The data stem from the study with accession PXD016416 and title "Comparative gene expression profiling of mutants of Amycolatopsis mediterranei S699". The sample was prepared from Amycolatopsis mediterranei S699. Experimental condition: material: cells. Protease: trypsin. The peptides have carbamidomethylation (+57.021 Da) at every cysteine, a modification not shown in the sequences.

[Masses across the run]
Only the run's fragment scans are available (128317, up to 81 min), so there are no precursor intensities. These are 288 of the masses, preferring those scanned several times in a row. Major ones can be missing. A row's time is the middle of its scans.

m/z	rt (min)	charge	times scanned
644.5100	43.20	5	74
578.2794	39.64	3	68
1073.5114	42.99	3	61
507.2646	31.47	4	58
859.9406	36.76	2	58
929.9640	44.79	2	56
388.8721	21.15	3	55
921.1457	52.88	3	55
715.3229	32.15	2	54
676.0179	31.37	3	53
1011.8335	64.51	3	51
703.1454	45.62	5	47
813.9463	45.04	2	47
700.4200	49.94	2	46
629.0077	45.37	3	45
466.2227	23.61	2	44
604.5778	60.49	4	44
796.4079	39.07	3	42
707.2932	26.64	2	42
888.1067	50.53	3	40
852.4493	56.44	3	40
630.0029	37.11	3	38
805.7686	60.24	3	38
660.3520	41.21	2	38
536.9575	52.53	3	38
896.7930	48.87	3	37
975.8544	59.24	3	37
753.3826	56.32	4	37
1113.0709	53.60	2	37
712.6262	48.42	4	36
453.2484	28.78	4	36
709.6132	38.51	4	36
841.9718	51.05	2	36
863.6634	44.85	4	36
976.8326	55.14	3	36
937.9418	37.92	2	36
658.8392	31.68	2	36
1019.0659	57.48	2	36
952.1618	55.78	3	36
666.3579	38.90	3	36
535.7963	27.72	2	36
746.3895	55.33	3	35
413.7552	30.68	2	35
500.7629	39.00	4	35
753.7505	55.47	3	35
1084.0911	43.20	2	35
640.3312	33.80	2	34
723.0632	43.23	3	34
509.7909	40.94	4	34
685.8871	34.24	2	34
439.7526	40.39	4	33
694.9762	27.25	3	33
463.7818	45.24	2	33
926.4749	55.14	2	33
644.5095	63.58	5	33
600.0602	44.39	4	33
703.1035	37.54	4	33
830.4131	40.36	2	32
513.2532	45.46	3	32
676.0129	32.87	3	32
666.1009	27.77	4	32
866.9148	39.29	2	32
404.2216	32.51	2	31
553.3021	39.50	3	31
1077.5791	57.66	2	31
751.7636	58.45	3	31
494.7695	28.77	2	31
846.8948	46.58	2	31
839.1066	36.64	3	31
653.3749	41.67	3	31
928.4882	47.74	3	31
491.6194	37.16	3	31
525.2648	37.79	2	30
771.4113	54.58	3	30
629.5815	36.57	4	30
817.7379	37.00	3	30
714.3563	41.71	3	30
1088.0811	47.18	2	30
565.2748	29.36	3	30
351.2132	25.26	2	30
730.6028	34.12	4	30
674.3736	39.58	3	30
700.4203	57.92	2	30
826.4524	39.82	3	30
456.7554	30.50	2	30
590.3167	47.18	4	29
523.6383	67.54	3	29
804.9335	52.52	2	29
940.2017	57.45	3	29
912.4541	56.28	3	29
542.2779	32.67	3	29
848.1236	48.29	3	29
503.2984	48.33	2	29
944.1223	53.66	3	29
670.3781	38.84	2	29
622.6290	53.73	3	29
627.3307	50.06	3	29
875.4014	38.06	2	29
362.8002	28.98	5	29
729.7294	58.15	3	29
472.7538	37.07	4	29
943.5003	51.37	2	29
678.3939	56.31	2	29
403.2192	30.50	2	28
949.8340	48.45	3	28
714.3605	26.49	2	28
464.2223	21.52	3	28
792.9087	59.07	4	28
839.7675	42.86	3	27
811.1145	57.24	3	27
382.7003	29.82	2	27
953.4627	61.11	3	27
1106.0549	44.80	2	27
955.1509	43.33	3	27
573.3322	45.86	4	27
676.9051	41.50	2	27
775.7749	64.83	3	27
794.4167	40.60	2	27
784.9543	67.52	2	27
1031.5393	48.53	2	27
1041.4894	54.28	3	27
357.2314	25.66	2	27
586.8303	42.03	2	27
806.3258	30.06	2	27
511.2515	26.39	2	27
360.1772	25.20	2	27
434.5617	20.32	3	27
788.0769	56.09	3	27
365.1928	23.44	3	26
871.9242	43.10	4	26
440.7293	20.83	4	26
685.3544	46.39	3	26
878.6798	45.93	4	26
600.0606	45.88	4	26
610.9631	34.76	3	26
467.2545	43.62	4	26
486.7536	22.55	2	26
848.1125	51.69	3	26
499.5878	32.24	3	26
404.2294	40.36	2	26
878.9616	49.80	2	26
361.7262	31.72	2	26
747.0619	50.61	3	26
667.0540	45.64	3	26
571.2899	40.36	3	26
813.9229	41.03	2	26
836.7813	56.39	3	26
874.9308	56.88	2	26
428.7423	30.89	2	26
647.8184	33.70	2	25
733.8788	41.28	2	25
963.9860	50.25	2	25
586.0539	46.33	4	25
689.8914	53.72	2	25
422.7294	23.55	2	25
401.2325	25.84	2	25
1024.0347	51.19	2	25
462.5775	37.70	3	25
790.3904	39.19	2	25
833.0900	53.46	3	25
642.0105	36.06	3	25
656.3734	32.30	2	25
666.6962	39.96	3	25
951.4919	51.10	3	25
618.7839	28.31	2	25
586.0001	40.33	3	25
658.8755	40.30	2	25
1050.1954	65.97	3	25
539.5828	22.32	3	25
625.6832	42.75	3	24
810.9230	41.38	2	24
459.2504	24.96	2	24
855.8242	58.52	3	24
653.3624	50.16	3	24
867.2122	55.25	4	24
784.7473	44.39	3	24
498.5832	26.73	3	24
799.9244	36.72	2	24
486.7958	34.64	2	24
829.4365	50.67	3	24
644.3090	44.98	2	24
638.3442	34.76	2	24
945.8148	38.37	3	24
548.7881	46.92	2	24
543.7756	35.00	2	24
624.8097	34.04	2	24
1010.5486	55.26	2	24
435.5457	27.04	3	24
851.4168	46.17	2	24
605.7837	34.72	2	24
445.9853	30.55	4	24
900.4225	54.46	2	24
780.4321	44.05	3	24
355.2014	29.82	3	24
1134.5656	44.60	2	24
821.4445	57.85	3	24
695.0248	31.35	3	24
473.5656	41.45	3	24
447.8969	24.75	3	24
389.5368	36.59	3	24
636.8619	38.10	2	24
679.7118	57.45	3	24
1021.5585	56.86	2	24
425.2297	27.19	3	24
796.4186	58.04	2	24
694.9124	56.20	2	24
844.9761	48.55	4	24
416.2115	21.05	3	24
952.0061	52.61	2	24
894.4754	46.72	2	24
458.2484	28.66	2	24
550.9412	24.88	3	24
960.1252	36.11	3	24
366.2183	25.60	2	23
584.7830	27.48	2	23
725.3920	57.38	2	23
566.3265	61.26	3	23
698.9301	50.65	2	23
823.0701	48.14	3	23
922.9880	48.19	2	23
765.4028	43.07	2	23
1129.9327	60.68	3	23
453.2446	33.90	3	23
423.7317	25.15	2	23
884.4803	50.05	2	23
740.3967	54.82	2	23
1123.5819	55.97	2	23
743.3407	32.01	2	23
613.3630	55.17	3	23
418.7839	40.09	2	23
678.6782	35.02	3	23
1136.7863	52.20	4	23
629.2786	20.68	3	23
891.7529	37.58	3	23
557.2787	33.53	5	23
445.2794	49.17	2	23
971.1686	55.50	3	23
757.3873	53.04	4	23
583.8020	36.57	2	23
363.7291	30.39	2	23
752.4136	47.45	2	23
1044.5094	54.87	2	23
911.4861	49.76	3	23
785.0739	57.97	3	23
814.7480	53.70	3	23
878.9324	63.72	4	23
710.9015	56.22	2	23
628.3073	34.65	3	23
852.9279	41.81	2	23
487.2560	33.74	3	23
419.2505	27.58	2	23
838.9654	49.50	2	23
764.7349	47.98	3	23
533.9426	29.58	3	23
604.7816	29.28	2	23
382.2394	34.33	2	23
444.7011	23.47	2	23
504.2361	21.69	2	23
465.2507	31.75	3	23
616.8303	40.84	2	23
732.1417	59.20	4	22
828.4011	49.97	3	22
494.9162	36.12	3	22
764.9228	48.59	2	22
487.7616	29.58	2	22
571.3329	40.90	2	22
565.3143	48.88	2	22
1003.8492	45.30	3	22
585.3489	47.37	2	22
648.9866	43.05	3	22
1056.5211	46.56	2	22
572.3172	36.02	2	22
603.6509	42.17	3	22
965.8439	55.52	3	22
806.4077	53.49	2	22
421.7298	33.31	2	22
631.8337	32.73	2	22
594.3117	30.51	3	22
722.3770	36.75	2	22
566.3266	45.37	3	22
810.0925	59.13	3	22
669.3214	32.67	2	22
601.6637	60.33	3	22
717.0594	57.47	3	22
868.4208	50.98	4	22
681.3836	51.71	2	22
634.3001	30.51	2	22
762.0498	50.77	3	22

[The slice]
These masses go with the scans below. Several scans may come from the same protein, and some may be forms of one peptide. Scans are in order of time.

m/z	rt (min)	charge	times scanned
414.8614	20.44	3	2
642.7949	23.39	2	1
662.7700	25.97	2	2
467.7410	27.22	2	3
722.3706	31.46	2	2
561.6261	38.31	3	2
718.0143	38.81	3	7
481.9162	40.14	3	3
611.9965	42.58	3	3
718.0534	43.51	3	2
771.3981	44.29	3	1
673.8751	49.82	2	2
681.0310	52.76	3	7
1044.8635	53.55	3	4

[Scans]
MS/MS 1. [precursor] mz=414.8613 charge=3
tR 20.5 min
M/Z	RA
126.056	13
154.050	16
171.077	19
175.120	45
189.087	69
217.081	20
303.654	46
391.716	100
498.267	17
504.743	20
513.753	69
Explained peaks: 175.12 (y1+ +R), 498.27 (y4+ +PPE), 391.72 (y6++ +QR), 513.75 (y8++ +ED), 217.08 (b2+ +SE), 504.74 (y8-H2O++), 189.09 (a2+)
Proposed peptides: {"SEEDQRPPER": "90%"}

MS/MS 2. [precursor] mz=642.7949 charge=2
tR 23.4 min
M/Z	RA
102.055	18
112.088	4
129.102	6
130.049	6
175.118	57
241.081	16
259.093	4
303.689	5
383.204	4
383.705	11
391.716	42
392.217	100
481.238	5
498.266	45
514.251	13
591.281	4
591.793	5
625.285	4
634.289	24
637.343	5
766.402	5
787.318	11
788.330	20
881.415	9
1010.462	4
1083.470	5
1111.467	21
Relative to scan 1, this peptide measures about 42.01 Da heavier. Shared peaks include that scan's y1+, y4+ and y6++. Moved by the same mass: that scan's b2+ to 259.09.
Explained peaks: 175.12 (y1+ +R), 498.27 (y4+ +PPE), 391.72 (y6++ +QR), 130.05 (b1+ +[Acetyl]-S), 259.09 (b2+ +E), 787.32 (b6+), 383.20 (y3-H2O+), 481.24 (y4-NH3+), 637.34 (y5-NH3+), 241.08 (b2-H2O+), 102.06 (a1+), 112.09 (immonium R-NH3)
Proposed peptides: {"[Acetyl]-SEEDQRPPER": "99%"}

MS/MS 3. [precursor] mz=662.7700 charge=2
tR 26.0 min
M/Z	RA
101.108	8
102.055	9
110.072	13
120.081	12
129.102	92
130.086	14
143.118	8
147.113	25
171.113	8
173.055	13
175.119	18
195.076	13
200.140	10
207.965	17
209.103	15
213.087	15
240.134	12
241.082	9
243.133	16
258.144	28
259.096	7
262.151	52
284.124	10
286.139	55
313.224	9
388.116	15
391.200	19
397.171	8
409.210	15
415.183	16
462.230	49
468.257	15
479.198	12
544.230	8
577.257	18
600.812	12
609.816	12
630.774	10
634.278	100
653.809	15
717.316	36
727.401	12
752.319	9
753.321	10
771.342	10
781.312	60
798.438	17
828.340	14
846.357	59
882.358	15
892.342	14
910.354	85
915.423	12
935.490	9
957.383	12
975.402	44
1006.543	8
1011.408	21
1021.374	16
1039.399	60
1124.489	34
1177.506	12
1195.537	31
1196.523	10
Explained peaks: 175.12 (y1+ +R), 262.15 (y2+ +S), 462.23 (y4+ +AE), 577.26 (y5+ +D), 634.28 (y6+ +G), 781.31 (y7+ +M[Oxidation]), 910.35 (y8+ +E), 1039.40 (y9+ +E), 173.06 (b2+ +DG), 286.14 (b3+ +L), 415.18 (b4+ +E), 544.23 (b5+ +E), 717.32 (y7-CH4SO+), 846.36 (y8-CH4SO+), 892.34 (y8-H2O+), 975.40 (y9-CH4SO+), 397.17 (b4-H2O+), 258.14 (a3+), 630.77 (precursor-CH4SO++), 143.12 (int. GL-CO), 171.11 (int. GL), 243.13 (int. LE), 102.06 (immonium E)
Proposed peptides: {"DGLEEM[Oxidation]GDAESR": "99%"}

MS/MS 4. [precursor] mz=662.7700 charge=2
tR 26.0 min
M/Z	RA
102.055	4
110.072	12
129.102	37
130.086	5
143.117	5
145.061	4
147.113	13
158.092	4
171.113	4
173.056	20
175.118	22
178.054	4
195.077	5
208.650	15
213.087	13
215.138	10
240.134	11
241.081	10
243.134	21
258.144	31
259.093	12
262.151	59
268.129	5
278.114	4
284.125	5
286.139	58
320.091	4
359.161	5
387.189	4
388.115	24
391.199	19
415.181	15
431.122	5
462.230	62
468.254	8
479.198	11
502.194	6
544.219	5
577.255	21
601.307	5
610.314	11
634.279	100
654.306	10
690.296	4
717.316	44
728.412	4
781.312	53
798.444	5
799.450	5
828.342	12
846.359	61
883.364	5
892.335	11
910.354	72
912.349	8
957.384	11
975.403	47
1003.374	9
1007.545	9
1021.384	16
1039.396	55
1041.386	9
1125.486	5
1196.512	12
Same precursor as scan 3 and at about the same time. The peaks in common include scan 3's y1+, y2+, y4+, y5+, y6+, y7+, y8+ and y9+.
Explained peaks: 175.12 (y1+ +R), 262.15 (y2+ +S), 462.23 (y4+ +AE), 577.26 (y5+ +D), 634.28 (y6+ +G), 781.31 (y7+ +M[Oxidation]), 910.35 (y8+ +E), 1039.40 (y9+ +E), 173.06 (b2+ +DG), 286.14 (b3+ +L), 415.18 (b4+ +E), 544.22 (b5+ +E), 158.09 (y1-NH3+), 717.32 (y7-CH4SO+), 846.36 (y8-CH4SO+), 892.34 (y8-H2O+), 975.40 (y9-CH4SO+), 1021.38 (y9-H2O+), 268.13 (b3-H2O+), 145.06 (a2+), 258.14 (a3+), 387.19 (a4+), 143.12 (int. GL-CO), 171.11 (int. GL), 215.14 (int. LE-CO), 241.08 (int. EE-H2O), 243.13 (int. LE), 259.09 (int. EE), 320.09 (int. M[Oxidation]GD), 102.06 (immonium E)
Proposed peptides: {"DGLEEM[Oxidation]GDAESR": "99%"}

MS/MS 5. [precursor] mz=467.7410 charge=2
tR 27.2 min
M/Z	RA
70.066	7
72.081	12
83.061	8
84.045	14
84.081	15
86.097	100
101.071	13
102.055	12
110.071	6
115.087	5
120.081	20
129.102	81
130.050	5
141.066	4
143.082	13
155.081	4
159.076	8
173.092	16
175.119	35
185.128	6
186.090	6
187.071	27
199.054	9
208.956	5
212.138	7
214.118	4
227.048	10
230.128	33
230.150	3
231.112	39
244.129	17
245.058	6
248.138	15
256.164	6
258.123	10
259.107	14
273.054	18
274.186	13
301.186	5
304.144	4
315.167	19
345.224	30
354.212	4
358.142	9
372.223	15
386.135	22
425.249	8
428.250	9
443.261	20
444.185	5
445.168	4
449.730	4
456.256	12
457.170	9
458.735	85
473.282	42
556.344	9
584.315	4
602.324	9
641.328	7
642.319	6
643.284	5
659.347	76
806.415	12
Explained peaks: 175.12 (y1+ +R), 274.19 (y2+ +V), 345.22 (y3+ +A), 473.28 (y4+ +Q), 602.32 (y5+ +E), 659.35 (y6+ +G), 806.42 (y7+ +F), 456.26 (y4-NH3+), 584.32 (y5-H2O+), 642.32 (y6-NH3+), 258.12 (b2-H2O+), 259.11 (b2-NH3+), 444.19 (b4-H2O+), 445.17 (b4-NH3+), 643.28 (b6-H2O+), 101.07 (a1+), 248.14 (a2+), 458.74 (precursor-H2O++), 159.08 (int. GE-CO), 187.07 (int. GE), 72.08 (immonium V), 84.05 (immonium E-H2O), 102.06 (immonium E), 120.08 (immonium F)
Proposed peptides: {"QFGEQAVR": "99%"}

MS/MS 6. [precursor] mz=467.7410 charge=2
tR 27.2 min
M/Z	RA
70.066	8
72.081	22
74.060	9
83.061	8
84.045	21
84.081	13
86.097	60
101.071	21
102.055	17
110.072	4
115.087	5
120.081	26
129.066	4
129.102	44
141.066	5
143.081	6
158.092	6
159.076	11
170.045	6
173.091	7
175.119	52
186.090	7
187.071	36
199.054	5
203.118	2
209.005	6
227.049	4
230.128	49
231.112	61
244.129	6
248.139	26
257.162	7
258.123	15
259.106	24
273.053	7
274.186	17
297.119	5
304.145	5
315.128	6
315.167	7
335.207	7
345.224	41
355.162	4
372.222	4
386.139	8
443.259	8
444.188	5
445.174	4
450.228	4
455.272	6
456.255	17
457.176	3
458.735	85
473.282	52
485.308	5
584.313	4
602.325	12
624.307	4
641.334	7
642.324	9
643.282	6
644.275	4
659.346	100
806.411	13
Same precursor as scan 5 and at about the same time. The peaks in common include that scan's y1+, y2+, y3+, y4+, y5+, y6+ and y7+.
Explained peaks: 175.12 (y1+ +R), 274.19 (y2+ +V), 345.22 (y3+ +A), 473.28 (y4+ +Q), 602.33 (y5+ +E), 659.35 (y6+ +G), 806.41 (y7+ +F), 158.09 (y1-NH3+), 257.16 (y2-NH3+), 455.27 (y4-H2O+), 456.26 (y4-NH3+), 584.31 (y5-H2O+), 641.33 (y6-H2O+), 642.32 (y6-NH3+), 258.12 (b2-H2O+), 259.11 (b2-NH3+), 444.19 (b4-H2O+), 445.17 (b4-NH3+), 643.28 (b6-H2O+), 101.07 (a1+), 248.14 (a2+), 458.74 (precursor-H2O++), 159.08 (int. GE-CO), 187.07 (int. GE), 297.12 (int. GEQ-H2O), 315.13 (int. GEQ), 72.08 (immonium V), 84.05 (immonium E-H2O), 102.06 (immonium E), 120.08 (immonium F)
Proposed peptides: {"QFGEQAVR": "99%"}

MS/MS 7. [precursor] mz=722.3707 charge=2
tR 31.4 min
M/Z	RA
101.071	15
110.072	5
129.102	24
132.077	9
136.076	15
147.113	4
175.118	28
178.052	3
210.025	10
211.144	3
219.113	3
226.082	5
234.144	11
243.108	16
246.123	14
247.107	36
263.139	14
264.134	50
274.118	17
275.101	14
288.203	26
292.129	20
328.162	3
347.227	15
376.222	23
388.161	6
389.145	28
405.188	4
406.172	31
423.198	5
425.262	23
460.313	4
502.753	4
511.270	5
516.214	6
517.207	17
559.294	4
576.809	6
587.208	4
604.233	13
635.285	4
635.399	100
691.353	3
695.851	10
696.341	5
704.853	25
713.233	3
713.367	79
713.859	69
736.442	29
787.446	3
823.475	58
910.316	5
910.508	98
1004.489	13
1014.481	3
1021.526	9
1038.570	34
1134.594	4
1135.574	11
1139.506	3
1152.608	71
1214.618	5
Explained peaks: 175.12 (y1+ +R), 288.20 (y2+ +L), 425.26 (y3+ +H), 635.40 (y5+ +PL), 736.44 (y6+ +T), 823.48 (y7+ +S), 910.51 (y8+ +S), 1038.57 (y9+ +Q), 1152.61 (y10+ +N), 576.81 (y10++), 292.13 (b2+ +QY), 406.17 (b3+ +N), 511.27 (y9-NH3++), 1134.59 (y10-H2O+), 1135.57 (y10-NH3+), 274.12 (b2-H2O+), 275.10 (b2-NH3+), 388.16 (b3-H2O+), 389.15 (b3-NH3+), 516.21 (b4-H2O+), 517.21 (b4-NH3+), 604.23 (b5-NH3+), 1139.51 (b10-NH3+), 101.07 (a1+), 264.13 (a2+), 713.37 (precursor-H2O++), 713.86 (precursor-NH3++), 211.14 (int. PL), 243.11 (int. NQ), 110.07 (immonium H), 136.08 (immonium Y)
Proposed peptides: {"QYNQSSTPLHLR": "99%"}

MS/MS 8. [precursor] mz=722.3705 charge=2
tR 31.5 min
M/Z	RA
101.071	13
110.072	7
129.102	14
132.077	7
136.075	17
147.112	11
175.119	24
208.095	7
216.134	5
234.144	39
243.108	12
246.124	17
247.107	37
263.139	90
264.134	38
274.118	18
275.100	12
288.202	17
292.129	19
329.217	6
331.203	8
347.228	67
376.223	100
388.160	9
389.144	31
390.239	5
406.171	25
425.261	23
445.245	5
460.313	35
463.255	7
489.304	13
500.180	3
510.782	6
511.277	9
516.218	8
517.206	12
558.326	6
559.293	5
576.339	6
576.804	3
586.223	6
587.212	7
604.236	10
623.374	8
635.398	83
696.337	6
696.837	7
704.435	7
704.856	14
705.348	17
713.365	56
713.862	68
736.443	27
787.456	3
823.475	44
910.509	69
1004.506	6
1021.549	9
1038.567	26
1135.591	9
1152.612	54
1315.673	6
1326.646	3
The same precursor as scan 7 and at about the same time. The peaks in common include that scan's y3+, y5+, y6+, y7+, y8+, y9+, y10+ and y10++.
Explained peaks: 175.12 (y1+ +R), 288.20 (y2+ +L), 425.26 (y3+ +H), 635.40 (y5+ +PL), 736.44 (y6+ +T), 823.48 (y7+ +S), 910.51 (y8+ +S), 1038.57 (y9+ +Q), 1152.61 (y10+ +N), 576.80 (y10++), 1315.67 (y11+ +Y), 292.13 (b2+ +QY), 406.17 (b3+ +N), 1021.55 (y9-NH3+), 510.78 (y9-H2O++), 511.28 (y9-NH3++), 1135.59 (y10-NH3+), 274.12 (b2-H2O+), 275.10 (b2-NH3+), 388.16 (b3-H2O+), 389.14 (b3-NH3+), 516.22 (b4-H2O+), 517.21 (b4-NH3+), 604.24 (b5-NH3+), 101.07 (a1+), 264.13 (a2+), 713.37 (precursor-H2O++), 713.86 (precursor-NH3++), 243.11 (int. NQ), 110.07 (immonium H), 136.08 (immonium Y)
Proposed peptides: {"QYNQSSTPLHLR": "99%"}

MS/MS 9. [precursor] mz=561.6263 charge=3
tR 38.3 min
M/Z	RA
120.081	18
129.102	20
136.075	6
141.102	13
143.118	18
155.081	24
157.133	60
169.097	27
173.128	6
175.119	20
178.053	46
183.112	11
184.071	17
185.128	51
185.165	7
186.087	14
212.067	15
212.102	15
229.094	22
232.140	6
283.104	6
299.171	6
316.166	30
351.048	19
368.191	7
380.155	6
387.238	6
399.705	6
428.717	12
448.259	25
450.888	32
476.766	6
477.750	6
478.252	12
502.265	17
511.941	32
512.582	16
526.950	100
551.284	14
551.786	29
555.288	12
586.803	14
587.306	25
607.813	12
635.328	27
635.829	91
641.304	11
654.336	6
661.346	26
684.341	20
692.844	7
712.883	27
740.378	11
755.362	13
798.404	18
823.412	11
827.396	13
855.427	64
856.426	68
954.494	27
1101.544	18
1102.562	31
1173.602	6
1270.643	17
Explained peaks: 175.12 (y1+ +R), 232.14 (y2+ +G), 661.35 (y6+), 798.40 (y7+ +H), 399.71 (y7++), 855.43 (y8+ +G), 954.49 (y9+ +V), 477.75 (y9++), 551.28 (y10++ +F), 586.80 (y11++ +A), 635.33 (y12++ +P), 185.13 (b2+ +LA), 299.17 (b3+ +N), 157.13 (a2+), 555.29 (precursor-H2O+++), 316.17 (int. PAF), 120.08 (immonium F), 478.25 (y9++ 13C), 551.79 (y10++ 13C), 587.31 (y11++ 13C), 635.83 (y12++ 13C), 856.43 (y8+ 13C)
Proposed peptides: {"LANNPAFVGHVCGLGR via the M+1 peak": "90%", "LANN[Deamidated]PAFVGHVCGLGR": "5%"}

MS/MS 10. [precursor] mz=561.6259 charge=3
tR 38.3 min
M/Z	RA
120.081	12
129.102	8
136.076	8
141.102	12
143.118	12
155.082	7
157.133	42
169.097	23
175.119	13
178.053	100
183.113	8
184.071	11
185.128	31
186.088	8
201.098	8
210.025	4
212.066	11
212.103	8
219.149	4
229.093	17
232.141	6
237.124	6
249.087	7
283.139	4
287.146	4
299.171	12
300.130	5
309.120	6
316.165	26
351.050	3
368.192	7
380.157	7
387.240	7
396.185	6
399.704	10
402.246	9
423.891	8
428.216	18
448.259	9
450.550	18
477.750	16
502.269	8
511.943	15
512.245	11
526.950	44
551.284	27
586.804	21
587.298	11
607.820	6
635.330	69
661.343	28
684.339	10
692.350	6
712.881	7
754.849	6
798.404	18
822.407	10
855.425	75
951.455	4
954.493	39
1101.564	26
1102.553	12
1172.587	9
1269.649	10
Explained peaks: 175.12 (y1+ +R), 232.14 (y2+ +G), 402.25 (y4+ +GL), 661.34 (y6+ +VC), 798.40 (y7+ +H), 399.70 (y7++), 855.43 (y8+ +G), 428.22 (y8++), 954.49 (y9+ +V), 477.75 (y9++), 1101.56 (y10+ +F), 551.28 (y10++), 586.80 (y11++ +A), 1269.65 (y12+ +P), 635.33 (y12++), 692.35 (y13++ +N), 185.13 (b2+ +LA), 299.17 (b3+ +N), 396.19 (b4-NH3+), 157.13 (a2+), 141.10 (int. PA-CO), 169.10 (int. PA), 186.09 (int. AN), 201.10 (int. NN-CO), 212.10 (int. NP), 229.09 (int. NN), 283.14 (int. NPA), 300.13 (int. ANN), 316.17 (int. PAF), 120.08 (immonium F)
Proposed peptides: {"LANNPAFVGHVCGLGR via the M+1 peak": "99%"}

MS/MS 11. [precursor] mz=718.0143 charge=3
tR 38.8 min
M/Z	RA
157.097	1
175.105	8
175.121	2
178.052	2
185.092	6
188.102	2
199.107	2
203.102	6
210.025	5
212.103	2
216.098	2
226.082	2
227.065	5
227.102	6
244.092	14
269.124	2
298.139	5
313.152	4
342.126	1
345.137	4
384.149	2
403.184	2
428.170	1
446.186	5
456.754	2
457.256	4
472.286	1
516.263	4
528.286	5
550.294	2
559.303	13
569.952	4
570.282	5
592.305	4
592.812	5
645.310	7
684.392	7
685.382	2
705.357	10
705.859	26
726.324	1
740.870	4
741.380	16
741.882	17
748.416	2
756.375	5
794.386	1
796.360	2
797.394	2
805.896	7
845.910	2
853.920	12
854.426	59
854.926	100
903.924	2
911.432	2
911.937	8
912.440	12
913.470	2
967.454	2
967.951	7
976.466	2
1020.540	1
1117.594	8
Explained peaks: 175.12 (y1+ +R), 528.29 (y5+), 684.39 (y6+ +R), 456.75 (y8++ +LD), 592.31 (y11++ +GVD), 705.36 (y13++ +PE), 740.87 (y14++ +A), 853.92 (y16++ +PE), 911.43 (y17++ +D), 203.10 (b2+ +TT), 446.19 (b4+ +QD), 185.09 (b2-H2O+), 313.15 (b3-H2O+), 428.17 (b4-H2O+), 175.11 (a2+), 592.81 (y11++ 13C)
Proposed peptides: {"TTQDPEAPEGVDLDRPNAAR": "99%"}

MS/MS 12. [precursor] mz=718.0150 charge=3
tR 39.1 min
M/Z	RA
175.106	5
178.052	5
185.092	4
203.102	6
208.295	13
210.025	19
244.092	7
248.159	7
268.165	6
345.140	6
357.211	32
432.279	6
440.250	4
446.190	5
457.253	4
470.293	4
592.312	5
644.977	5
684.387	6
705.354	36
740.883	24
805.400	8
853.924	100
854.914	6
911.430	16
The same precursor as scan 11 and at about the same time. Recurring here: scan 11's b2+, b4+, y6+, y11++, y13++, y14++, y16++ and y17++.
Explained peaks: 684.39 (y6+), 592.31 (y11++), 705.35 (y13++ +PE), 740.88 (y14++ +A), 805.40 (y15++ +E), 853.92 (y16++ +P), 911.43 (y17++ +D), 203.10 (b2+ +TT), 446.19 (b4+ +QD), 185.09 (b2-H2O+), 175.11 (a2+), 244.09 (int. QD), 345.14 (int. TQD)
Proposed peptides: {"TTQDPEAPEGVDLDRPNAAR": "90%"}

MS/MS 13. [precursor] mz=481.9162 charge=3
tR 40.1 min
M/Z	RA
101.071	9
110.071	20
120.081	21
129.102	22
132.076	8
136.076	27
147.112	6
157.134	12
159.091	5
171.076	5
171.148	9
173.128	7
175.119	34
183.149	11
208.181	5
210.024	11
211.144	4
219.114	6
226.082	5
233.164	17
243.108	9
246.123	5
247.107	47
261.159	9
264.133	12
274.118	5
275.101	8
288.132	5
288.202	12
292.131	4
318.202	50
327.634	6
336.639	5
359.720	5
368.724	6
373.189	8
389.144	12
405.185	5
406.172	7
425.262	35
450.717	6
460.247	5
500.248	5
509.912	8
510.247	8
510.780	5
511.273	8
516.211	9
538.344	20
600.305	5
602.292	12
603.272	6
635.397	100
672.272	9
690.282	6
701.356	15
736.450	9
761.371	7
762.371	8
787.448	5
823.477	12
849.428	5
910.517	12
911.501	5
The same neutral mass as scan 7, at another charge, but 9 min later. Shared peaks include that scan's b3+, y1+, y2+, y3+, y5+, y6+, y7+ and y8+.
Explained peaks: 175.12 (y1+ +R), 288.20 (y2+ +L), 425.26 (y3+ +H), 538.34 (y4+ +L), 635.40 (y5+ +P), 318.20 (y5++), 736.45 (y6+ +T), 368.72 (y6++), 823.48 (y7+ +S), 910.52 (y8+ +S), 292.13 (b2+ +QY), 406.17 (b3+ +N), 261.16 (y4-NH3++), 359.72 (y6-H2O++), 510.78 (y9-H2O++), 511.27 (y9-NH3++), 274.12 (b2-H2O+), 275.10 (b2-NH3+), 389.14 (b3-NH3+), 690.28 (b6-H2O+), 101.07 (a1+), 264.13 (a2+), 183.15 (int. PL-CO), 211.14 (int. PL), 243.11 (int. NQ), 110.07 (immonium H), 136.08 (immonium Y)
Proposed peptides: {"QYNQSSTPLHLR": "99%"}

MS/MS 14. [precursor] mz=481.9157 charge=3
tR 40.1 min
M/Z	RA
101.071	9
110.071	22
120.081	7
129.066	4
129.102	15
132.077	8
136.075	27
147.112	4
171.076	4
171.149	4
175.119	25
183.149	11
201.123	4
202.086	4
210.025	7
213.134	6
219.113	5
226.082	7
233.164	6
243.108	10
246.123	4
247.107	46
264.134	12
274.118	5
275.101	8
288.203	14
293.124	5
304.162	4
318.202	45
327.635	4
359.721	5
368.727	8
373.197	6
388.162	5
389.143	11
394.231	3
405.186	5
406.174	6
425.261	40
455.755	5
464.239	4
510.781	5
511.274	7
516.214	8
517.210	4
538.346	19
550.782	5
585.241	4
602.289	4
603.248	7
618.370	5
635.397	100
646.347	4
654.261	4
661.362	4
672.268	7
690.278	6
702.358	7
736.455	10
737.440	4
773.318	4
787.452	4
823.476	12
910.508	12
The same neutral mass as scan 8, at another charge, but 9 min later. Recurring here: that scan's b3+, y1+, y2+, y3+, y5+, y7+ and y8+.
Explained peaks: 175.12 (y1+ +R), 288.20 (y2+ +L), 425.26 (y3+ +H), 213.13 (y3++), 538.35 (y4+ +L), 635.40 (y5+ +P), 318.20 (y5++), 368.73 (y6++ +T), 823.48 (y7+ +S), 910.51 (y8+ +S), 455.76 (y8++), 406.17 (b3+ +QYN), 618.37 (y5-NH3+), 359.72 (y6-H2O++), 510.78 (y9-H2O++), 511.27 (y9-NH3++), 274.12 (b2-H2O+), 275.10 (b2-NH3+), 388.16 (b3-H2O+), 389.14 (b3-NH3+), 516.21 (b4-H2O+), 603.25 (b5-H2O+), 690.28 (b6-H2O+), 101.07 (a1+), 264.13 (a2+), 243.11 (int. NQ), 110.07 (immonium H), 136.08 (immonium Y)
Proposed peptides: {"QYNQSSTPLHLR": "99%"}

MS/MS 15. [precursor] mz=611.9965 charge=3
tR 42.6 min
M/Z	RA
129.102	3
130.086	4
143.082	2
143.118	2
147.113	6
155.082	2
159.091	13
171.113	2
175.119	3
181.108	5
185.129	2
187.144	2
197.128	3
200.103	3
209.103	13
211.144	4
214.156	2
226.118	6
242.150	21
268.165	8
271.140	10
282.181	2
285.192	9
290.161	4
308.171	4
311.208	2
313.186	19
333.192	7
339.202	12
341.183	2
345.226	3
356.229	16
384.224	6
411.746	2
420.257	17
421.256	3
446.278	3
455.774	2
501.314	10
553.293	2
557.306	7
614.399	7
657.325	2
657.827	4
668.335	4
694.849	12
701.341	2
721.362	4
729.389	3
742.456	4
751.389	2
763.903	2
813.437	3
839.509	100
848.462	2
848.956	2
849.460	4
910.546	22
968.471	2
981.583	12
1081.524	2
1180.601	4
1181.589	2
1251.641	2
Explained peaks: 147.11 (y1+ +K), 333.19 (y2+ +W), 446.28 (y3+ +I), 729.39 (y6+ +PAD), 557.31 (y9++ +LRD), 763.90 (y13++), 813.44 (y14++ +V), 848.96 (y15++ +A), 209.10 (b2+ +HA), 308.17 (b3+ +V), 421.26 (b4+ +L), 721.36 (b7+ +QGD), 553.29 (b10++ +LRD), 694.85 (b13++ +PAD), 751.39 (b14++ +I), 129.10 (y1-H2O+), 130.09 (y1-NH3+), 290.16 (b3-H2O+), 181.11 (a2+), 159.09 (immonium W), 849.46 (y15++ 13C)
Proposed peptides: {"HAVLQGDLRDPADIWK": "90%"}
Probably mixed in: AGLAAPQIGVGLR (2+), giving 175.12 (y1+), 242.15 (b3+), 313.19 (b4+), 345.23 (y3+), 384.22 (b5+), 501.31 (y5+), 614.40 (y6+), 742.46 (y7+), 839.51 (y8+), 910.55 (y9+), 981.58 (y10+)

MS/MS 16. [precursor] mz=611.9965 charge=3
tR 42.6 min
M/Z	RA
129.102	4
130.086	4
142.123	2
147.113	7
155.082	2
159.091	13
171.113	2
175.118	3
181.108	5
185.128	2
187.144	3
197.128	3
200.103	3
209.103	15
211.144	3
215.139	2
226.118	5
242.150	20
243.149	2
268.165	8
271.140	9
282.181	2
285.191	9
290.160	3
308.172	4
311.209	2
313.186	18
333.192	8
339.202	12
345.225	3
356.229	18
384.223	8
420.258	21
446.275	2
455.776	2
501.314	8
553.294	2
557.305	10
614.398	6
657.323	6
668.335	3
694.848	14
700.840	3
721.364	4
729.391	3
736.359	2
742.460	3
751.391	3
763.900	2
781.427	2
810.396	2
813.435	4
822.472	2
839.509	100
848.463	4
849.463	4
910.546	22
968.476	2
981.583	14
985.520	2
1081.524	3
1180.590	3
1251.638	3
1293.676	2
The same precursor as scan 15 and at about the same time. The peaks in common include scan 15's b14++, y1+, y2+, y3+, y6+, y9++, y13++ and y14++.
Explained peaks: 147.11 (y1+ +K), 333.19 (y2+ +W), 446.28 (y3+ +I), 729.39 (y6+ +PAD), 557.31 (y9++ +LRD), 763.90 (y13++), 813.44 (y14++ +V), 209.10 (b2+ +HA), 308.17 (b3+ +V), 721.36 (b7+), 553.29 (b10++ +LRD), 694.85 (b13++ +PAD), 751.39 (b14++ +I), 129.10 (y1-H2O+), 130.09 (y1-NH3+), 290.16 (b3-H2O+), 181.11 (a2+), 159.09 (immonium W)
Proposed peptides: {"HAVLQGDLRDPADIWK": "90%"}
Probably mixed in: AGLAAPQIGVGLR (2+), giving 175.12 (y1+), 242.15 (b3+), 313.19 (b4+), 345.23 (y3+), 384.22 (b5+), 501.31 (y5+), 614.40 (y6+), 742.46 (y7+), 839.51 (y8+), 910.55 (y9+), 981.58 (y10+)

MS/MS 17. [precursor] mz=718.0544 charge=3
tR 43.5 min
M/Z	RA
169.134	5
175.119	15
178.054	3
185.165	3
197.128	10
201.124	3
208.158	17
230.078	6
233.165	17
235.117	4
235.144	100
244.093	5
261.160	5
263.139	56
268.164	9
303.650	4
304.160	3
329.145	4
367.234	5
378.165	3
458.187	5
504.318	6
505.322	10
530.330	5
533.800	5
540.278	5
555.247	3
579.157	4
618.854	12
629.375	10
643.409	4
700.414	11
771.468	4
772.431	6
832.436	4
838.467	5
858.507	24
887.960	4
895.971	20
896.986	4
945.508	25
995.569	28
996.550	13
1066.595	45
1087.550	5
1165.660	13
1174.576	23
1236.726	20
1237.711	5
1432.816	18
Explained peaks: 175.12 (y1+ +R), 304.16 (y2+ +E), 530.33 (y4+ +LL), 643.41 (y5+ +I), 771.47 (y6+ +Q), 858.51 (y7+ +S), 995.57 (y8+ +H), 1066.60 (y9+ +A), 533.80 (y9++), 1165.66 (y10+ +V), 1236.73 (y11+ +A), 618.85 (y11++), 1432.82 (y13+ +PV), 838.47 (y15++ +NE), 895.97 (y16++ +D), 945.51 (y17++ +V), 263.14 (b2+ +VY), 772.43 (y14-H2O++), 235.14 (a2+), 169.13 (int. PV-CO), 197.13 (int. PV), 230.08 (int. DN), 244.09 (int. NE), 268.16 (int. PVA), 329.15 (int. VDN), 367.23 (int. PVAV), 378.17 (int. YVD), 458.19 (int. VDNE)
Proposed peptides: {"VYVDNEPVAVAHSQILLER": "99%"}

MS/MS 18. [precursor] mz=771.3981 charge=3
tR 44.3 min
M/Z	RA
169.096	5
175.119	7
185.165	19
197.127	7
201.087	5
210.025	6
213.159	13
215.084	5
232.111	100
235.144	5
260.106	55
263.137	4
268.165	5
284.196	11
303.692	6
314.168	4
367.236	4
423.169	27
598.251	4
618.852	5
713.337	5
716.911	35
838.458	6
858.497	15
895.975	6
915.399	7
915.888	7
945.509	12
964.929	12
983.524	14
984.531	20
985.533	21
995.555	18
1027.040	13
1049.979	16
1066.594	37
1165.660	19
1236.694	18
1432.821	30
Compared with scan 17, the neutral mass is about 160.03 Da heavier. Shared peaks include scan 17's y8+, y9+, y10+, y11++, y13+, y15++, y16++ and y17++. Shifted by that mass: scan 17's b2+ to 423.17 (b3+ here).
Explained peaks: 175.12 (y1+ +R), 858.50 (y7+), 995.56 (y8+ +H), 1066.59 (y9+ +A), 1165.66 (y10+ +V), 1236.69 (y11+ +A), 618.85 (y11++), 1432.82 (y13+ +PV), 716.91 (y13++), 838.46 (y15++ +NE), 895.98 (y16++ +D), 945.51 (y17++ +V), 1027.04 (y18++ +Y), 260.11 (b2+ +CV), 423.17 (b3+ +Y), 232.11 (a2+), 197.13 (int. PV), 235.14 (int. VY-CO), 263.14 (int. VY), 268.17 (int. PVA)
Proposed peptides: {"CVYVDNEPVAVAHSQILLER": "99%"}

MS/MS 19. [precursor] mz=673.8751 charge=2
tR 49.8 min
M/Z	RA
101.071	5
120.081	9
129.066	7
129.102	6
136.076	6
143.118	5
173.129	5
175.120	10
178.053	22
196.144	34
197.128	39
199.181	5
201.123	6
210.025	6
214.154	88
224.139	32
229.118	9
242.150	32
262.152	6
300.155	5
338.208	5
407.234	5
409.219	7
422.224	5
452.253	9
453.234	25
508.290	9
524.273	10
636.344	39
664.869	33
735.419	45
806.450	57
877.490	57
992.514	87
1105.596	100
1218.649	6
Explained peaks: 175.12 (y1+ +R), 262.15 (y2+ +S), 409.22 (y3+ +F), 508.29 (y4+ +V), 636.34 (y5+ +Q), 735.42 (y6+ +V), 806.45 (y7+ +A), 877.49 (y8+ +A), 992.51 (y9+ +D), 1105.60 (y10+ +L), 242.15 (b2+ +QI), 224.14 (b2-H2O+), 338.21 (b3-NH3+), 452.25 (b4-H2O+), 453.23 (b4-NH3+), 524.27 (b5-NH3+), 101.07 (a1+), 214.15 (a2+), 664.87 (precursor-H2O++), 201.12 (int. LD-CO), 229.12 (int. LD), 300.16 (int. LDA), 120.08 (immonium F)
Proposed peptides: {"QILDAAVQVFSR": "99%"}

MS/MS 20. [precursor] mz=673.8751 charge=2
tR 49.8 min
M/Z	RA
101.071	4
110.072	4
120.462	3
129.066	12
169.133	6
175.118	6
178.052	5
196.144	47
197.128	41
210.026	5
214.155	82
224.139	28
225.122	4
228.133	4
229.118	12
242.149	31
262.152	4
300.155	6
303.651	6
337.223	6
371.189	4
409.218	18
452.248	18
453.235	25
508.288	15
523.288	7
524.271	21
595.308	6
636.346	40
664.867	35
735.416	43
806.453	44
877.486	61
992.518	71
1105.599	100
Same precursor as scan 19 and at about the same time. Shared peaks include scan 19's y3+, y4+, y5+, y6+, y7+, y8+, y9+ and y10+.
Explained peaks: 175.12 (y1+ +R), 262.15 (y2+ +S), 409.22 (y3+ +F), 508.29 (y4+ +V), 636.35 (y5+ +Q), 735.42 (y6+ +V), 806.45 (y7+ +A), 877.49 (y8+ +A), 992.52 (y9+ +D), 1105.60 (y10+ +L), 242.15 (b2+ +QI), 224.14 (b2-H2O+), 225.12 (b2-NH3+), 337.22 (b3-H2O+), 452.25 (b4-H2O+), 453.24 (b4-NH3+), 523.29 (b5-H2O+), 524.27 (b5-NH3+), 595.31 (b6-NH3+), 101.07 (a1+), 214.16 (a2+), 664.87 (precursor-H2O++), 228.13 (int. VQ), 229.12 (int. LD), 300.16 (int. LDA)
Proposed peptides: {"QILDAAVQVFSR": "99%"}

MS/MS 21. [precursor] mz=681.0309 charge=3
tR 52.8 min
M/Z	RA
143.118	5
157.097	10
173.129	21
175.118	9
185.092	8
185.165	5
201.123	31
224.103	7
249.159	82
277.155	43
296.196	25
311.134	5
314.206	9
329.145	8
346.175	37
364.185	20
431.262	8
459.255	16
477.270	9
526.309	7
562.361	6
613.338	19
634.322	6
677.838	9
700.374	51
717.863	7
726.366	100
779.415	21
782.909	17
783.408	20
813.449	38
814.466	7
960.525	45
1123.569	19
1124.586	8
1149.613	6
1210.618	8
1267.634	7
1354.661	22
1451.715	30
Explained peaks: 175.12 (y1+ +R), 526.31 (y4+ +HLT), 613.34 (y5+ +S), 700.37 (y6+ +S), 813.45 (y7+ +L), 960.53 (y8+ +F), 1123.57 (y9+ +Y), 1210.62 (y10+ +S), 1267.63 (y11+ +G), 634.32 (y11++), 1354.66 (y12+ +S), 677.84 (y12++), 1451.72 (y13+ +P), 726.37 (y13++), 782.91 (y14++ +L), 277.16 (b2+ +YL), 364.19 (b3+ +S), 477.27 (b4+ +L), 717.86 (y13-NH3++), 346.18 (b3-H2O+), 459.26 (b4-H2O+), 249.16 (a2+), 157.10 (int. PS-CO), 173.13 (int. LS-CO), 185.09 (int. PS), 201.12 (int. LS), 296.20 (int. LSL-H2O), 314.21 (int. LSL), 329.15 (int. PSGS), 783.41 (y14++ 13C)
Proposed peptides: {"YLSLLPSGSYFLSSHLTR": "99%"}

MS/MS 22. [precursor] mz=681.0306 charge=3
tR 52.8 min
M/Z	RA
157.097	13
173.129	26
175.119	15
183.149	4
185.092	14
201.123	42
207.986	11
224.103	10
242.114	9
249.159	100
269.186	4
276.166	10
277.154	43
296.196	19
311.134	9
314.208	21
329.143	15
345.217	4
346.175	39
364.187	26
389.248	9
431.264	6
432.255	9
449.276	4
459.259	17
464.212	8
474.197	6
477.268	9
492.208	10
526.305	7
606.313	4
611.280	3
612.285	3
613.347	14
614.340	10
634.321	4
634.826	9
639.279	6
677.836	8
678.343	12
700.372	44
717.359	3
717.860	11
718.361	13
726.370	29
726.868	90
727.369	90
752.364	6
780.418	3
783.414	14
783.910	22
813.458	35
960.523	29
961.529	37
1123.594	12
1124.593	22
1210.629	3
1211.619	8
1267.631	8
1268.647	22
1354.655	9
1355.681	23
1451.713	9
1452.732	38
The same precursor as scan 21 and at about the same time. Recurring here: that scan's y8+, y10+, y11+, y11++, y12+, y12++, y13+ and y13++.
Explained peaks: 175.12 (y1+ +R), 276.17 (y2+ +T), 389.25 (y3+ +L), 526.31 (y4+ +H), 613.35 (y5+ +S), 700.37 (y6+ +S), 813.46 (y7+ +L), 960.52 (y8+ +F), 1123.59 (y9+ +Y), 1210.63 (y10+ +S), 1267.63 (y11+ +G), 634.32 (y11++), 1354.66 (y12+ +S), 677.84 (y12++), 1451.71 (y13+ +P), 726.37 (y13++), 277.15 (b2+ +YL), 364.19 (b3+ +S), 477.27 (b4+ +L), 717.36 (y13-H2O++), 717.86 (y13-NH3++), 346.18 (b3-H2O+), 459.26 (b4-H2O+), 249.16 (a2+), 449.28 (a4+), 157.10 (int. PS-CO), 173.13 (int. LS-CO), 185.09 (int. PS), 201.12 (int. LS), 224.10 (int. PSG-H2O), 242.11 (int. PSG), 296.20 (int. LSL-H2O), 314.21 (int. LSL), 329.14 (int. PSGS), 492.21 (int. PSGSY), 639.28 (int. PSGSYF), 678.34 (y12++ 13C), 718.36 (y13-NH3++ 13C)
Proposed peptides: {"YLSLLPSGSYFLSSHLTR": "99%"}

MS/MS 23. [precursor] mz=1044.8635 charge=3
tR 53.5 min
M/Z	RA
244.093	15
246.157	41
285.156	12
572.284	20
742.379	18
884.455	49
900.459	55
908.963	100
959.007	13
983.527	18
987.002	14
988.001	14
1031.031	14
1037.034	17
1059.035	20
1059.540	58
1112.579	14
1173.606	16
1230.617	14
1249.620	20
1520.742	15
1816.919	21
Explained peaks: 246.16 (y2+ +AR), 572.28 (y5+ +NPD), 742.38 (y7+ +AV), 884.46 (y9+ +AA), 983.53 (y10+ +V), 1112.58 (y11+ +E), 1249.62 (y12+ +H), 1816.92 (y18+), 908.96 (y18++), 987.00 (y20++ +GV), 1059.04 (y22++ +GS), 285.16 (b3+ +NGI), 900.46 (y18-NH3++), 244.09 (int. DQ)
Proposed peptides: {"NGIDQFLDLGSGVPTVGNVHEVAAAVNPDAR": "90%"}

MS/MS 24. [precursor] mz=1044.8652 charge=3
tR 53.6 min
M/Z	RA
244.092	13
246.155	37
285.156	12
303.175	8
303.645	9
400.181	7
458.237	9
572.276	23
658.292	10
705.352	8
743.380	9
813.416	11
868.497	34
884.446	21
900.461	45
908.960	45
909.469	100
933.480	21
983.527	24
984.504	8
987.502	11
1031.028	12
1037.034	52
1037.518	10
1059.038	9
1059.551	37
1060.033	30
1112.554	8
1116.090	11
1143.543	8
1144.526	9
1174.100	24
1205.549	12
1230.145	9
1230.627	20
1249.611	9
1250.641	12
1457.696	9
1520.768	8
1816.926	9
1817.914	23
Same precursor as scan 23 and at about the same time. The peaks in common include scan 23's y2+, y5+, y9+, y10+, y12+, y18+, y18++ and y22++.
Explained peaks: 246.16 (y2+ +AR), 458.24 (y4+ +PD), 572.28 (y5+ +N), 813.42 (y8+ +AAV), 884.45 (y9+ +A), 983.53 (y10+ +V), 1112.55 (y11+ +E), 1249.61 (y12+ +H), 1816.93 (y18+), 908.96 (y18++), 1059.04 (y22++), 285.16 (b3+ +NGI), 400.18 (b4+ +D), 900.46 (y18-NH3++), 658.29 (b6-NH3+), 1143.54 (b11-NH3+)
Proposed peptides: {"NGIDQFLDLGSGVPTVGNVHEVAAAVNPDAR": "90%"}

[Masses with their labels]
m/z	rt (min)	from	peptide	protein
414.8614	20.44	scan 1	SEEDQRPPER	TetR family transcriptional regulator (A0A9R0UE85)
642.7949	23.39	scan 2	[Acetyl]-SEEDQRPPER	TetR family transcriptional regulator (A0A9R0UE85)
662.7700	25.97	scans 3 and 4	DGLEEM[Oxidation]GDAESR	Methyltransferase (A0A9R0NQR2)
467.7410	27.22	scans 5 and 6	QFGEQAVR	Methyltransferase (A0A9R0NQR2)
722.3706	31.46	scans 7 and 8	QYNQSSTPLHLR	Methyltransferase (A0A9R0NQR2)
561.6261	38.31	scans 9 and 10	LANNPAFVGHVCGLGR via the M+1 peak	Methyltransferase (A0A9R0NQR2)
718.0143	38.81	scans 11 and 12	TTQDPEAPEGVDLDRPNAAR	Methyltransferase (A0A9R0NQR2)
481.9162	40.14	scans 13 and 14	QYNQSSTPLHLR	Methyltransferase (A0A9R0NQR2)
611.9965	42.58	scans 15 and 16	HAVLQGDLRDPADIWK	Methyltransferase (A0A9R0NQR2)
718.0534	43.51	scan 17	VYVDNEPVAVAHSQILLER	Methyltransferase (A0A9R0NQR2)
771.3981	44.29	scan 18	CVYVDNEPVAVAHSQILLER	Methyltransferase (A0A9R0NQR2)
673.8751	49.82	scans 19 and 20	QILDAAVQVFSR	TetR family transcriptional regulator (A0A9R0UE85)
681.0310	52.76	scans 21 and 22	YLSLLPSGSYFLSSHLTR	Methyltransferase (A0A9R0NQR2)
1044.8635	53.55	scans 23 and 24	NGIDQFLDLGSGVPTVGNVHEVAAAVNPDAR	Methyltransferase (A0A9R0NQR2)

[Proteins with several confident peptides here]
- Scans 1, 2, 19 and 20: 2 peptides of TetR family transcriptional regulator (RAM_47345, A0A9R0UE85). These scans cover residues 2-11 and 23-34 of its 218 residues.
- Scans 3, 4, 5, 6, 7, 8, 9, 10, 11, 12, 13, 14, 15, 16, 17, 18, 21, 22, 23 and 24: 10 peptides of Methyltransferase (RAM_02040, A0A9R0NQR2). These scans cover residues 2-21, 38-45, 71-121, 128-143, 181-210, 216-227 and 265-280 of its 282 residues.